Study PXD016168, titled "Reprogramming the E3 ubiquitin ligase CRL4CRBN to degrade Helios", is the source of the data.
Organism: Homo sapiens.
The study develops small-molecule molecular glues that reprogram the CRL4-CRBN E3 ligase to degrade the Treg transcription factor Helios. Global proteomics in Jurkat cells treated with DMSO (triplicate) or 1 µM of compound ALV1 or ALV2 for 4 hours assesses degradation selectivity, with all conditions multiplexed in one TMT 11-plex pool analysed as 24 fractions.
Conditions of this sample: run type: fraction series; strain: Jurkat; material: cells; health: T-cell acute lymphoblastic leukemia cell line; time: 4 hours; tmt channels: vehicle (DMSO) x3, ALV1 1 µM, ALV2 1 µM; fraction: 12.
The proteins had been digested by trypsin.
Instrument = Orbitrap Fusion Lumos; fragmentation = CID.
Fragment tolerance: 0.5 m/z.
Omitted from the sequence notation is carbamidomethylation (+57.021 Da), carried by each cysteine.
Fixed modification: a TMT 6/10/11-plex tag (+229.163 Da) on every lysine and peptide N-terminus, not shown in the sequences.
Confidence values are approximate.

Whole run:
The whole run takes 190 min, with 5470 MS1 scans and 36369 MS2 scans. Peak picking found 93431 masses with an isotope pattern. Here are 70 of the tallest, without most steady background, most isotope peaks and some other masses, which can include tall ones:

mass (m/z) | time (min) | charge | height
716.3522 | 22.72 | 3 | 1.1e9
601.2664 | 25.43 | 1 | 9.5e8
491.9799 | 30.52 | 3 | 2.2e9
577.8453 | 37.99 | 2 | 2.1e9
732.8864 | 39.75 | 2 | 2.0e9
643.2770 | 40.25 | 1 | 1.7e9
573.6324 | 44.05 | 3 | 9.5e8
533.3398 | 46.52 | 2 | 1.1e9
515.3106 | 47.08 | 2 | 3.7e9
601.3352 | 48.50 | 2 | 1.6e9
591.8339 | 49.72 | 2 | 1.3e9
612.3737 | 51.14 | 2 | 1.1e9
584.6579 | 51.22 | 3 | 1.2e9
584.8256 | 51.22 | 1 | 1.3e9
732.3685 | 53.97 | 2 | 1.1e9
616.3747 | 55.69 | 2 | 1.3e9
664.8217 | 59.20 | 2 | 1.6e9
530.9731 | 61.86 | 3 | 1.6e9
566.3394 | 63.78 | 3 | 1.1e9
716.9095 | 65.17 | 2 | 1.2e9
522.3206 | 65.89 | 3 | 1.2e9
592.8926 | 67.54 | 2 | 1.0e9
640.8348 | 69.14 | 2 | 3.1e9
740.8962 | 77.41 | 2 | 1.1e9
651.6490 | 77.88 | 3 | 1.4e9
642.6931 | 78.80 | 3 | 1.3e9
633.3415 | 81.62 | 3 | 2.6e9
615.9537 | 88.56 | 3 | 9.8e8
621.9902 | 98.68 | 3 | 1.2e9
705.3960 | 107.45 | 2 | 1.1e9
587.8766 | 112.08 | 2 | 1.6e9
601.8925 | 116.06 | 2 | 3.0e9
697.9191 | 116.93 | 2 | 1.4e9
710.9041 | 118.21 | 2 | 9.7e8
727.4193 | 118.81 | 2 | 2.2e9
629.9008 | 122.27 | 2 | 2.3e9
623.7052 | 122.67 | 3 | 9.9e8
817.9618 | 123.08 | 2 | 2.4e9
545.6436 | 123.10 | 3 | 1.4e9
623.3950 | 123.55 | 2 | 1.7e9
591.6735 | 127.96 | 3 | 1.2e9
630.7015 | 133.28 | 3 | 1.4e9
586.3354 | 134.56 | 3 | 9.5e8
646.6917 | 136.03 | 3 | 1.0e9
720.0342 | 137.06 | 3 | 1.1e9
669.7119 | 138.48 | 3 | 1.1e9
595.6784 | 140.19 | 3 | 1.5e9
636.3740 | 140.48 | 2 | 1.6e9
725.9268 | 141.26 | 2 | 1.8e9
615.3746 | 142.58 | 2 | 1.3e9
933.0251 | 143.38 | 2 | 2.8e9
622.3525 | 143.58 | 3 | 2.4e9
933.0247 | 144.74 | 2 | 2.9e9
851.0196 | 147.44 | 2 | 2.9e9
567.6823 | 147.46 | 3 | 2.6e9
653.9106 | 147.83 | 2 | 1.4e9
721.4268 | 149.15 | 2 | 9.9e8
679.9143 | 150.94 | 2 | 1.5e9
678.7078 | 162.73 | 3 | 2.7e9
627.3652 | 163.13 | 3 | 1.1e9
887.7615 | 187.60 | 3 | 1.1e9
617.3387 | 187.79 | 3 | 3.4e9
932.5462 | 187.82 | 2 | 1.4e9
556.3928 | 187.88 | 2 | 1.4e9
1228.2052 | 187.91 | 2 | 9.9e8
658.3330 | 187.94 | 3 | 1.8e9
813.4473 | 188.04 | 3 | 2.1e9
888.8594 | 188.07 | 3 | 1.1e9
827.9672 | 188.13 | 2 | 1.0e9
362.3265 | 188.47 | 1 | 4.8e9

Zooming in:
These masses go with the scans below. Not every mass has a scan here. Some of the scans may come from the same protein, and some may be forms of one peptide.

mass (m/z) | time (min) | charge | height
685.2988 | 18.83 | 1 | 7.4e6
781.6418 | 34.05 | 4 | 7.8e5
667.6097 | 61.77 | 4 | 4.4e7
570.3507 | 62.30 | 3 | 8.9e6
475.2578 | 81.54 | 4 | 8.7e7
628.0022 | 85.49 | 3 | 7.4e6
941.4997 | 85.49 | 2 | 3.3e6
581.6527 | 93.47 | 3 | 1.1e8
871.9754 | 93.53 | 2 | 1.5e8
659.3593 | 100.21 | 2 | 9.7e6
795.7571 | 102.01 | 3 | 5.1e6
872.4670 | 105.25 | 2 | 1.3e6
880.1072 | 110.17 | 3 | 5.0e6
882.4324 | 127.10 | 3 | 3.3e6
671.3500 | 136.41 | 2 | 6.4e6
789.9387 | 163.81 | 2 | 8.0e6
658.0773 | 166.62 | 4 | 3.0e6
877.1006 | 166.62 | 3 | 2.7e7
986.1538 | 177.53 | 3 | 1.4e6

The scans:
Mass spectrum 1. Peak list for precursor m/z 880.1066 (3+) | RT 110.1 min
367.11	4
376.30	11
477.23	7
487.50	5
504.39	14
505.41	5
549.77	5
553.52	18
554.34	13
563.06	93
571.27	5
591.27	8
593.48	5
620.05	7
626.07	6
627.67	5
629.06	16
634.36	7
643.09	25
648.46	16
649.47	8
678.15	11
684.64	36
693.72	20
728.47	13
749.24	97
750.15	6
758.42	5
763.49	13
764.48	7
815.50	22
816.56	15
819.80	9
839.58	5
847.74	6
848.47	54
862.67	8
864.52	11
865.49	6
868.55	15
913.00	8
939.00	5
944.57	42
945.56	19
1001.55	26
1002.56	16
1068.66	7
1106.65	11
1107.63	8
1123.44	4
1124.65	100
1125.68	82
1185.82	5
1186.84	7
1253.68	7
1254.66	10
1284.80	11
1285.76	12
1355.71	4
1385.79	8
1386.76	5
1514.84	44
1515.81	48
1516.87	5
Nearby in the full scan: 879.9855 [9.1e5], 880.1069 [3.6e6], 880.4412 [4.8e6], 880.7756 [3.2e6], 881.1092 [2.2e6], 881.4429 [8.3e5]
Interpretation: TQQDIEGPWTEPYTDGSQK, confident
Annotated peaks:
mz,ion
376.30,y1
504.39,y2
648.46,y4
763.49,y5
864.52,y6
1124.65,y8
563.06,y8^2+
1253.68,y9
627.67,y9^2+
678.15,y10^2+
819.80,y12^2+
815.50,b5
944.57,b6
1001.55,b7
1284.80,b9
643.09,b9^2+
1385.79,b10
693.72,b10^2+
1514.84,b11
1106.65,y8-18
684.64,b10-18^2+
749.24,b11-18^2+
505.41,y2 iso1
649.47,y4 iso1
764.48,y5 iso1
816.56,b5 iso1
865.49,y6 iso1
945.56,b6 iso1
1002.56,b7 iso1
1125.68,y8 iso1
1386.76,b10 iso1
1515.81,b11 iso1

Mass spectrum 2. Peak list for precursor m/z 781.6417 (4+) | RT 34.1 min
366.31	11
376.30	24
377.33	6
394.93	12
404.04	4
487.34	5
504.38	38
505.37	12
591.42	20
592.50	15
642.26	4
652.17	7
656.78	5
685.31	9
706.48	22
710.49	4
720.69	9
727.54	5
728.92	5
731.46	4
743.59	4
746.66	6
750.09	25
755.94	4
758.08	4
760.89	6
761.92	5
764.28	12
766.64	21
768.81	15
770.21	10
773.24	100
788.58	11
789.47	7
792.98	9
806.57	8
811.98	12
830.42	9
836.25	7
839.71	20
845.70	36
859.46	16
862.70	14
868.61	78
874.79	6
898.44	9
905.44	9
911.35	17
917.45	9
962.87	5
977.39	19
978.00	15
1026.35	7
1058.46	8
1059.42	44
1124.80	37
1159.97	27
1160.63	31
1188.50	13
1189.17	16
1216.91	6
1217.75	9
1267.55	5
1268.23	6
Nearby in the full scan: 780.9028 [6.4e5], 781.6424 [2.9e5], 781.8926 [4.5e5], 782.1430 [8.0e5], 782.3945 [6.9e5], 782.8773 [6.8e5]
Interpretation: GQQQQQQQQGAVGHGYYMAGGTSQK, fairly confident
Annotated peaks:
mz,ion
376.30,y1
504.38,y2
591.42,y3
806.57,y6
404.04,y6^2+
770.21,b12^2+
977.39,b16^2+
1058.46,b17^2+
1159.97,b19^2+
1188.50,b20^2+
1216.91,b21^2+
487.34,y2-17
731.46,y5-18
788.58,y6-18
859.46,y7-18
755.94,y12-18^2+
760.89,b12-18^2+
377.33,y1 iso1
505.37,y2 iso1

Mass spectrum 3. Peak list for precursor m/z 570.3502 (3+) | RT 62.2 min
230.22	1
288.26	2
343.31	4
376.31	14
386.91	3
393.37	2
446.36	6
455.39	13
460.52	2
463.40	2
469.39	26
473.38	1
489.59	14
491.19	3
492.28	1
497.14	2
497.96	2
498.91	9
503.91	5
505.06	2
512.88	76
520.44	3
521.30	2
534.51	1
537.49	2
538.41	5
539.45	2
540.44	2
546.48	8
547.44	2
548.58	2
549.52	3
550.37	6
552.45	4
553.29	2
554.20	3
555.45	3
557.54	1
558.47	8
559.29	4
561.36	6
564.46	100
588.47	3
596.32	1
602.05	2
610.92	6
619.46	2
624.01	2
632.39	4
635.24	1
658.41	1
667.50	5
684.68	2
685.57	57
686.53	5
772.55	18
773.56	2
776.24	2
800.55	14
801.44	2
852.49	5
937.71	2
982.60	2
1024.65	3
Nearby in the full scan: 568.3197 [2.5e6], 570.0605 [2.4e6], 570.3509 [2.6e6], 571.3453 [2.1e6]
Interpretation: LSTTPAHSPVLK, confident
Annotated peaks:
mz,ion
376.31,y1
489.59,y2
588.47,y3
685.57,y4
772.55,y5
386.91,y5^2+
455.39,y6^2+
343.31,b1
632.39,b4
800.55,b6
937.71,b7
469.39,b7^2+
1024.65,b8
512.88,b8^2+
561.36,b9^2+
610.92,b10^2+
446.36,y6-18^2+
503.91,b8-18^2+
552.45,b9-18^2+
564.46,p-18^3+
686.53,y4 iso1
773.56,y5 iso1
801.44,b6 iso1

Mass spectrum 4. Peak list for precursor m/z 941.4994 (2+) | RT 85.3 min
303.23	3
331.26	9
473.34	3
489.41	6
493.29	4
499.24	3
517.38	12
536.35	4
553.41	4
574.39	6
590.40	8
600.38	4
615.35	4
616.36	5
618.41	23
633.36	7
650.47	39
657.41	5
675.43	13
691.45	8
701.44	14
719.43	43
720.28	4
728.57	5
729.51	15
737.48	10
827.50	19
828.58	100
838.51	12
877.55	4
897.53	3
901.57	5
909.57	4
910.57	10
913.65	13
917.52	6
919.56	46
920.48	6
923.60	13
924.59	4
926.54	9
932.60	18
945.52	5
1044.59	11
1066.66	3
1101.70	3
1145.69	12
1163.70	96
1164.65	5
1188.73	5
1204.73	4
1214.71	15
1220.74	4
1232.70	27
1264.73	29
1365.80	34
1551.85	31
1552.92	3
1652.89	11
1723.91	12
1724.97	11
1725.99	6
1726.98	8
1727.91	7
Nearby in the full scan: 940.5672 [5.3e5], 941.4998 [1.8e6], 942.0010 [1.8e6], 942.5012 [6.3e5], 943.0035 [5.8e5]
Interpretation: TWTTPEVTSPPPSPR, confident
Annotated peaks:
mz,ion
553.41,y5
650.47,y6
737.48,y7
838.51,y8
1066.66,y10
1163.70,y11
1264.73,y12
1365.80,y13
1551.85,y14
331.26,b1
517.38,b2
618.41,b3
719.43,b4
945.52,b6
1044.59,b7
1145.69,b8
1232.70,b9
536.35,y5-17
633.36,y6-17
919.56,y9-18
499.24,b2-18
600.38,b3-18
701.44,b4-18
1214.71,b9-18
303.23,a1
489.41,a2
590.40,a3
691.45,a4
917.52,a6
1204.73,a9
932.60,p-18^2+
720.28,b4 iso1
1164.65,y11 iso1
1552.92,y14 iso1

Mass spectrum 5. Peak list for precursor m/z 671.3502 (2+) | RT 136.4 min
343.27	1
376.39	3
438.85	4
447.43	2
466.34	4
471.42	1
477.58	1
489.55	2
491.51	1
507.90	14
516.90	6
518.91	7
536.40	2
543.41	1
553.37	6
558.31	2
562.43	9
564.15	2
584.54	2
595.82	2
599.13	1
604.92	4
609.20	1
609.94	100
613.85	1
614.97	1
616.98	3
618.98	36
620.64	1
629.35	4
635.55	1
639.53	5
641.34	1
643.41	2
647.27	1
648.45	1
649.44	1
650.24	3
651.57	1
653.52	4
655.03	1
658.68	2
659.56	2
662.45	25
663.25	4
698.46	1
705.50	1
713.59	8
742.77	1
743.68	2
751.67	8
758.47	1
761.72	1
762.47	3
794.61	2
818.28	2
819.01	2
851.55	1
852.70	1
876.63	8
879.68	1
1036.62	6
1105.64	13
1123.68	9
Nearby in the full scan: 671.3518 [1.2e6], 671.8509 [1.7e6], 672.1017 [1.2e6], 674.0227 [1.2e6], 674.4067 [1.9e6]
Interpretation: LQLEYCSLS, confident
Annotated peaks:
mz,ion
466.34,y4
629.35,y5
584.54,b3
713.59,b4
876.63,b5
1036.62,b6
1123.68,b7
1105.64,b7-18
662.45,p-18^2+

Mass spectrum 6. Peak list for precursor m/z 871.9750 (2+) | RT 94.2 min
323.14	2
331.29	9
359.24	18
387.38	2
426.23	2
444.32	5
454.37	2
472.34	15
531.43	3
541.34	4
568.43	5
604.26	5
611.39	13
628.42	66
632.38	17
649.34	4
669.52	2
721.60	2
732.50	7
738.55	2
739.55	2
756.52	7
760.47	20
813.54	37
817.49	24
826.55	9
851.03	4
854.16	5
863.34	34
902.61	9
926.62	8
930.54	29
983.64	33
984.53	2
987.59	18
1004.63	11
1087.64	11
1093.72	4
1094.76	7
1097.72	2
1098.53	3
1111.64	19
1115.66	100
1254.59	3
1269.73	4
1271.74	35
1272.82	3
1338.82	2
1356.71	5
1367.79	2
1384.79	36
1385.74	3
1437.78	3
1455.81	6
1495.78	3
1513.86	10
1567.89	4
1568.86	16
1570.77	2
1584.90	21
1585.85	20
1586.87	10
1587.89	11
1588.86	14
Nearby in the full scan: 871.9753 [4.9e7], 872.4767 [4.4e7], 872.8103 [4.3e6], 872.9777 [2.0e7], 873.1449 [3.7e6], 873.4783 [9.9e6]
Interpretation: ELCQGLGQPGSVLR, confident
Annotated peaks:
mz,ion
387.38,y3
531.43,y5
628.42,y6
756.52,y7
813.54,y8
926.62,y9
983.64,y10
1111.64,y11
1271.74,y12
1384.79,y13
359.24,b1
472.34,b2
632.38,b3
760.47,b4
817.49,b5
930.54,b6
987.59,b7
1115.66,b8
1269.73,b10
1356.71,b11
1455.81,b12
1568.86,b13
611.39,y6-17
738.55,y7-18
739.55,y7-17
1093.72,y11-18
1094.76,y11-17
1254.59,y12-17
1367.79,y13-17
454.37,b2-18
1097.72,b8-18
1098.53,b8-17
1338.82,b11-18
1437.78,b12-18
331.29,a1
444.32,a2
604.26,a3
732.50,a4
902.61,a6
1087.64,a8
863.34,p-18^2+
984.53,y10 iso1
1272.82,y12 iso1
1385.74,y13 iso1

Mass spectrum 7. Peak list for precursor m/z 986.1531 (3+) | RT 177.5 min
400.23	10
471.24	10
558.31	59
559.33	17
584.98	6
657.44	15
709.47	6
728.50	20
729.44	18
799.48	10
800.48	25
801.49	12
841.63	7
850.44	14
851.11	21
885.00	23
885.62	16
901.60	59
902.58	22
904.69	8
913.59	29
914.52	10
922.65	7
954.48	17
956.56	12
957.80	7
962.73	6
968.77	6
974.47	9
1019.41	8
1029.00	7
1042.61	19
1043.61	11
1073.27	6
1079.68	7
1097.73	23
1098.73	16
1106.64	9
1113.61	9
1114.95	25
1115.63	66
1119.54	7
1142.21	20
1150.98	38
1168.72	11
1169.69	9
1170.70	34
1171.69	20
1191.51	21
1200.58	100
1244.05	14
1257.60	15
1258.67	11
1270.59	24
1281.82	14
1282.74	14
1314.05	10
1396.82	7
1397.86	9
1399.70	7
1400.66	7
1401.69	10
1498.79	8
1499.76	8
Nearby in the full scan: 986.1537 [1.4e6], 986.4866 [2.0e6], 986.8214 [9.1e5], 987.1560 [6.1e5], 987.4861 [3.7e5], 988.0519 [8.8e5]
Interpretation: VEAAEATPVALDSDTSGAENAAVSAMLH, confident
Annotated peaks:
mz,ion
400.23,y3
471.24,y4
558.31,y5
657.44,y6
728.50,y7
799.48,y8
913.59,y9
1042.61,y10
1113.61,y11
1170.70,y12
1257.60,y13
901.60,b7
1097.73,b9
1168.72,b10
584.98,b10^2+
1281.82,b11
1396.82,b12
850.44,b15^2+
922.65,b17^2+
1150.98,b22^2+
1200.58,b23^2+
1244.05,b24^2+
841.63,b15-18^2+
885.00,b16-18^2+
1114.95,y23^2+ or b21^2+
559.33,y5 iso1
902.58,b7 iso1
914.52,y9 iso1
1043.61,y10 iso1
1098.73,b9 iso1
1169.69,b10 iso1
1171.69,y12 iso1
1258.67,y13 iso1
1282.74,b11 iso1

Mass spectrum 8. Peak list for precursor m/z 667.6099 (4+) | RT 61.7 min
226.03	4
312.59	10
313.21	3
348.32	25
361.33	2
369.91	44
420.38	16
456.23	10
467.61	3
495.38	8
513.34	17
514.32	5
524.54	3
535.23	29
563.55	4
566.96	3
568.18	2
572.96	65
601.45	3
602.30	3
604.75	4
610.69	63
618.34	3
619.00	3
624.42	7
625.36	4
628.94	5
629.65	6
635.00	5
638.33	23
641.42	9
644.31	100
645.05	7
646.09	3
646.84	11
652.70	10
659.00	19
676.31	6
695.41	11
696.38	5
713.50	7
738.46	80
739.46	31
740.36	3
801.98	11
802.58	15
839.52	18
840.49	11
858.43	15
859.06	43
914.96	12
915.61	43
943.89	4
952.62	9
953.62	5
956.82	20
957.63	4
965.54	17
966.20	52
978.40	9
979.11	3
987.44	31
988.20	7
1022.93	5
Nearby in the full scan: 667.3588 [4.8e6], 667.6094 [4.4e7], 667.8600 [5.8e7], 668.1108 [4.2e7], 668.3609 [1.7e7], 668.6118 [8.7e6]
Interpretation: QHEAPSNRPLNELLTPQGPSPR, fairly confident
Annotated peaks:
mz,ion
456.23,y4
513.34,y5
641.42,y6
738.46,y7
369.91,y7^2+
839.52,y8
420.38,y8^2+
952.62,y9
987.44,y18^2+
495.38,b2
695.41,b4
348.32,b4^2+
801.98,b12^2+
535.23,b12^3+
858.43,b13^2+
572.96,b13^3+
914.96,b14^2+
610.69,b14^3+
644.31,b15^3+
956.82,b15-18^2+
965.54,b15^2+ or a7
514.32,y5 iso1
696.38,b4 iso1
739.46,y7 iso1
840.49,y8 iso1
953.62,y9 iso1

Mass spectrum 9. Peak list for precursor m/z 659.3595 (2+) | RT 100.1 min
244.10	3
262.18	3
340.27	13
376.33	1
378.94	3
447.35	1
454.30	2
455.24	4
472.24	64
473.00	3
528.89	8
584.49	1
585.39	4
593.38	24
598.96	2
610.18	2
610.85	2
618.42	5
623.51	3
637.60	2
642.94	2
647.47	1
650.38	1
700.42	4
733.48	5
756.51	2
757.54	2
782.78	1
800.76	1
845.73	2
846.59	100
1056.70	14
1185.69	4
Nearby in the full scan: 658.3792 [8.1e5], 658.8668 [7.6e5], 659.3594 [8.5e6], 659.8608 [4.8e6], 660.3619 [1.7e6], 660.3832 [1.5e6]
Interpretation: TSTVDLPIEN, confident
Annotated peaks:
mz,ion
262.18,y2
472.24,y4
585.39,y5
700.42,y6
618.42,b4
733.48,b5
846.59,b6
1056.70,b8
1185.69,b9
244.10,y2-18
454.30,y4-18
455.24,y4-17

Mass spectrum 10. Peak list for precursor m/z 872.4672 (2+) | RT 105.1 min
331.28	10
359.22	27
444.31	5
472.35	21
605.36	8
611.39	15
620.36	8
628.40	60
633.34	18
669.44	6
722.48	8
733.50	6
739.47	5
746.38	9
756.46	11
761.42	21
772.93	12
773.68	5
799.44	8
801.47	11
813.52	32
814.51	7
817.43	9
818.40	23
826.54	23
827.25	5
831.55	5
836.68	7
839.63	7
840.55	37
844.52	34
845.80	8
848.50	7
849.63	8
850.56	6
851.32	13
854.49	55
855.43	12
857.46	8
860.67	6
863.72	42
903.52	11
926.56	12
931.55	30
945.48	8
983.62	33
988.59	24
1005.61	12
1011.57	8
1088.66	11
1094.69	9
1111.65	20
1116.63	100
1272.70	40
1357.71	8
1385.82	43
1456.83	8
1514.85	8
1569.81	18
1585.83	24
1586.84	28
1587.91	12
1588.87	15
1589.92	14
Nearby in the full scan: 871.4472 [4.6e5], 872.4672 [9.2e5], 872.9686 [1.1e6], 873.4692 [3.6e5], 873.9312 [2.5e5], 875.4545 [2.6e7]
Against scan 6, this peptide measures about 0.98 Da heavier. The peaks in common include scan 6's b1, b2, y6, y7, y8, y9 and y10.
Interpretation: ELCQ(deam)GLGQPGSVLR, fairly confident
Annotated peaks:
mz,ion
628.40,y6
756.46,y7
813.52,y8
926.56,y9
983.62,y10
1272.70,y12
1385.82,y13
359.22,b1
472.35,b2
761.42,b4
818.40,b5
931.55,b6
988.59,b7
1116.63,b8
1357.71,b11
1456.83,b12
1569.81,b13
611.39,y6-17
739.47,y7-17
1094.69,y11-18
801.47,b5-17
331.28,a1
444.31,a2
733.50,a4
903.52,a6
1088.66,a8
863.72,p-18^2+
814.51,y8 iso1

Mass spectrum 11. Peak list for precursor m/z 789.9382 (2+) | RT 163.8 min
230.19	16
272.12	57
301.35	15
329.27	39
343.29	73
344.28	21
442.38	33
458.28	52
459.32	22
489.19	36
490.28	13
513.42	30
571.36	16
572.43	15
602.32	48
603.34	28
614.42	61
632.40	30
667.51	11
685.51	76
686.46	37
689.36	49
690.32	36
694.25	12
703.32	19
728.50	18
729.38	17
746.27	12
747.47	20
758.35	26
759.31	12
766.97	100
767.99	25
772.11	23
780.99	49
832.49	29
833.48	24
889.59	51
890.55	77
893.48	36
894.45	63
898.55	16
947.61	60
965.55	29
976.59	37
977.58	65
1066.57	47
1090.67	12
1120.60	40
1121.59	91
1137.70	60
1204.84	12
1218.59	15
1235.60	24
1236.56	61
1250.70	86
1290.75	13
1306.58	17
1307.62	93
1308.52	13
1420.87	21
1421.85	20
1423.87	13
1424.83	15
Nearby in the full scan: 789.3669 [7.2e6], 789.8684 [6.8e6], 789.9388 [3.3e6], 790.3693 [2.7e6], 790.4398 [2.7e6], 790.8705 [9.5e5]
Interpretation: VLATAFDT(fo)TLGGR, tentative; alternatively VLATAFDTT(fo)LGGR, tentative
Same sequence; the site is what is uncertain.
Annotated peaks (top candidate):
mz,ion
632.40,y6
747.47,y7
894.45,y8
965.55,y9
1066.57,y10
1137.70,y11
1250.70,y12
329.27,b1
442.38,b2
513.42,b3
614.42,b4
685.51,b5
832.49,b6
947.61,b7
1290.75,b10
667.51,b5-18
301.35,a1
780.99,p-18^2+
686.46,b5 iso1

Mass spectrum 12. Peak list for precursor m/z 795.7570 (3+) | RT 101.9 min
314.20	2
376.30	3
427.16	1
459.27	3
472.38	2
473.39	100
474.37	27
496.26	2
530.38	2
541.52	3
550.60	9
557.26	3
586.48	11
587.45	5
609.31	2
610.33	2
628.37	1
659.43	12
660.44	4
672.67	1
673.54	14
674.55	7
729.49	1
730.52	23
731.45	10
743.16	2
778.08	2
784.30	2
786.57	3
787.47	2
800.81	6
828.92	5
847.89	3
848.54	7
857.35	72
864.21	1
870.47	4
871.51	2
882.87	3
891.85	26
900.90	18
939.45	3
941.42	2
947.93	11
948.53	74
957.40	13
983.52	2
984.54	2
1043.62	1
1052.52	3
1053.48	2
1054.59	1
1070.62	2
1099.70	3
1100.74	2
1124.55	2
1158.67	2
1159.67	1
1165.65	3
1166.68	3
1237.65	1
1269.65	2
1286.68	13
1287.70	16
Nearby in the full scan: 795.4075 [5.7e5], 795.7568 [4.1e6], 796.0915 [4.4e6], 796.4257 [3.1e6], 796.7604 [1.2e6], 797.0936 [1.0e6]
Interpretation: SAAAEAPTDDQPTDLSLPK, confident
Annotated peaks:
mz,ion
376.30,y1
473.39,y2
586.48,y3
673.54,y4
786.57,y5
1099.70,y8
550.60,y8^2+
459.27,b3
530.38,b4
659.43,b5
730.52,b6
1043.62,b9
1286.68,b11
743.16,b13^2+
857.35,b15^2+
900.90,b16^2+
957.40,b17^2+
947.93,b17-18^2+
474.37,y2 iso1
587.45,y3 iso1
660.44,b5 iso1
674.55,y4 iso1
731.45,b6 iso1
787.47,y5 iso1

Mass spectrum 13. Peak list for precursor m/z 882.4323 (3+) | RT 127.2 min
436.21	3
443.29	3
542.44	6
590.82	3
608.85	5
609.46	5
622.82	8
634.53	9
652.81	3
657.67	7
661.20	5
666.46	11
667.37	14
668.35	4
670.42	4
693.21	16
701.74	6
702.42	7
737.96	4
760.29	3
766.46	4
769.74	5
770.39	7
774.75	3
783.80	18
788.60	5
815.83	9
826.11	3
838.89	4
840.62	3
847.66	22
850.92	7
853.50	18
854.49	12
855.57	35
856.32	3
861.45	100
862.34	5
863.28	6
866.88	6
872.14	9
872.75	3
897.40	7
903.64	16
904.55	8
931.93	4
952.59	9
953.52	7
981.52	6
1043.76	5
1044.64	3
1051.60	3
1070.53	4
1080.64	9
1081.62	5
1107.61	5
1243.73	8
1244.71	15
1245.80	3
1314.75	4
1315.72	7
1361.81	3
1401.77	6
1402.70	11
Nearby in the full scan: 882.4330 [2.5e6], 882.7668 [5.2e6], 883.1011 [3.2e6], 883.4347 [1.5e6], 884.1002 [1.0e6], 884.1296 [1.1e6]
Interpretation: NVVFVDM(ox)GHSAYQVSVCAFNR, confident
Annotated peaks:
mz,ion
667.37,y5
766.46,y6
853.50,y7
952.59,y8
1080.64,y9
1243.73,y10
1314.75,y11
1401.77,y12
872.14,y15^2+
443.29,b2
542.44,b3
788.60,b5
903.64,b6
1107.61,b8
1244.71,b9
666.46,b10^2+
1402.70,b11
783.80,b12^2+
847.66,b13^2+
693.21,b11-18^2+ or y12-17^2+
668.35,y5 iso1
854.49,y7 iso1
904.55,b6 iso1
1081.62,y9 iso1
1245.80,b9 iso1

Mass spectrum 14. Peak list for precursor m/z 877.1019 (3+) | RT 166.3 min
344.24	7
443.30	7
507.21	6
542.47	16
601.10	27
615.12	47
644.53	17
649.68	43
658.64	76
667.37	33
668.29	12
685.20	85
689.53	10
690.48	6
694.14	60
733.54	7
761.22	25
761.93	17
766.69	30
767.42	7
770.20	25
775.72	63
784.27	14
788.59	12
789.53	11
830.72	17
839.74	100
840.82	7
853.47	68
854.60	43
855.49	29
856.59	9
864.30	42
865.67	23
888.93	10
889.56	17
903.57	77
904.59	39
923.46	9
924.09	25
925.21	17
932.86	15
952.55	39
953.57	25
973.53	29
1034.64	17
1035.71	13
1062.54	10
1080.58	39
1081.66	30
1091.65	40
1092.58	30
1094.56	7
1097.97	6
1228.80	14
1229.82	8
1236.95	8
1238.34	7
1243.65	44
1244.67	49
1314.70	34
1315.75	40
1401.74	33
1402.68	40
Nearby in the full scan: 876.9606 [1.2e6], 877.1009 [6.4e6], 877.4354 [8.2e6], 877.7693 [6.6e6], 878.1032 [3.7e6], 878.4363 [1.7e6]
Compared with scan 13, the neutral mass is about 15.99 Da lighter. Shared peaks include scan 13's b6, y5, y7, y8, y9, y10, y11 and y12. Moved by the same mass, divided by the ion's charge: scan 13's b8 to 1091.65, b9 to 1228.80, b10^2+ to 658.64, b12^2+ to 775.72, b13^2+ to 839.74.
Interpretation: NVVFVDMGHSAYQVSVCAFNR, confident
Annotated peaks:
mz,ion
507.21,y4
667.37,y5
853.47,y7
952.55,y8
1080.58,y9
1243.65,y10
1314.70,y11
1401.74,y12
770.20,y13^2+
864.30,y15^2+
344.24,b1
443.30,b2
542.47,b3
689.53,b4
788.59,b5
903.57,b6
1034.64,b7
1091.65,b8
1228.80,b9
1315.75,b10
658.64,b10^2+
694.14,b11^2+
775.72,b12^2+
839.74,b13^2+
888.93,b14^2+
932.86,b15^2+
1097.97,b18^2+
830.72,b13-18^2+
923.46,b15-18^2+
668.29,y5 iso1
854.60,y7 iso1
904.59,b6 iso1
953.57,y8 iso1
1035.71,b7 iso1
1081.66,y9 iso1
1092.58,b8 iso1
1229.82,b9 iso1

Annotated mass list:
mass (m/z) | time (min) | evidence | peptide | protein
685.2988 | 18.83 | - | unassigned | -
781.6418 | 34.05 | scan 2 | GQQQQQQQQGAVGHGYYMAGGTSQK | AMOTL1
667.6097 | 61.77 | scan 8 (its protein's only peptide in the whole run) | QHEAPSNRPLNELLTPQGPSPR | ARAF (rests on one peptide)
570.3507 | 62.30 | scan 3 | LSTTPAHSPVLK | AMOTL1
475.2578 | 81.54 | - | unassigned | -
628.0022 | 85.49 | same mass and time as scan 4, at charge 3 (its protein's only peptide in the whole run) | TWTTPEVTSPPPSPR | RABEPK (rests on one peptide)
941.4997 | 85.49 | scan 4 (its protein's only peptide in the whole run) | TWTTPEVTSPPPSPR | RABEPK (rests on one peptide)
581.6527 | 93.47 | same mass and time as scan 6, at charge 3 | ELCQGLGQPGSVLR | RNH1
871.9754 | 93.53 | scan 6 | ELCQGLGQPGSVLR | RNH1
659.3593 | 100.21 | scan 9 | TSTVDLPIEN | HSPA4
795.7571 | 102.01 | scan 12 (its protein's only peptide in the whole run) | SAAAEAPTDDQPTDLSLPK | ARID5B (rests on one peptide)
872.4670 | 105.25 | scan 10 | ELCQ(deam)GLGQPGSVLR | RNH1
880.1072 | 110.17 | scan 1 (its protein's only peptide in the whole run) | TQQDIEGPWTEPYTDGSQK | ITPKC (rests on one peptide)
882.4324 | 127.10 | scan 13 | NVVFVDM(ox)GHSAYQVSVCAFNR | HSPA4
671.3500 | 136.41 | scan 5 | LQLEYCSLS | RNH1
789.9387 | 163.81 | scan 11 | VLATAFDT(fo)TLGGR (site uncertain) | HSPA4
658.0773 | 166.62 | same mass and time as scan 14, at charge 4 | NVVFVDMGHSAYQVSVCAFNR | HSPA4
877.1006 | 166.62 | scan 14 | NVVFVDMGHSAYQVSVCAFNR | HSPA4
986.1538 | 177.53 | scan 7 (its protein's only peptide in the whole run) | VEAAEATPVALDSDTSGAENAAVSAMLH | CCDC97 (rests on one peptide)

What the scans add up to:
- Scans 2 and 3: 2 peptides of Angiomotin-like protein 1 (AMOTL1, Q8IY63). These scans cover residues 203-227 and 899-910 of its 956 residues.
- Scans 5, 6 and 10: 2 peptides of Ribonuclease inhibitor (RNH1, P13489). These scans cover residues 147-155 and 360-373 of its 461 residues.
- Scans 9, 11, 13 and 14: 3 peptides of Heat shock 70 kDa protein 4 (HSPA4, P34932). These scans cover residues 197-217, 222-234 and 574-583 of its 840 residues.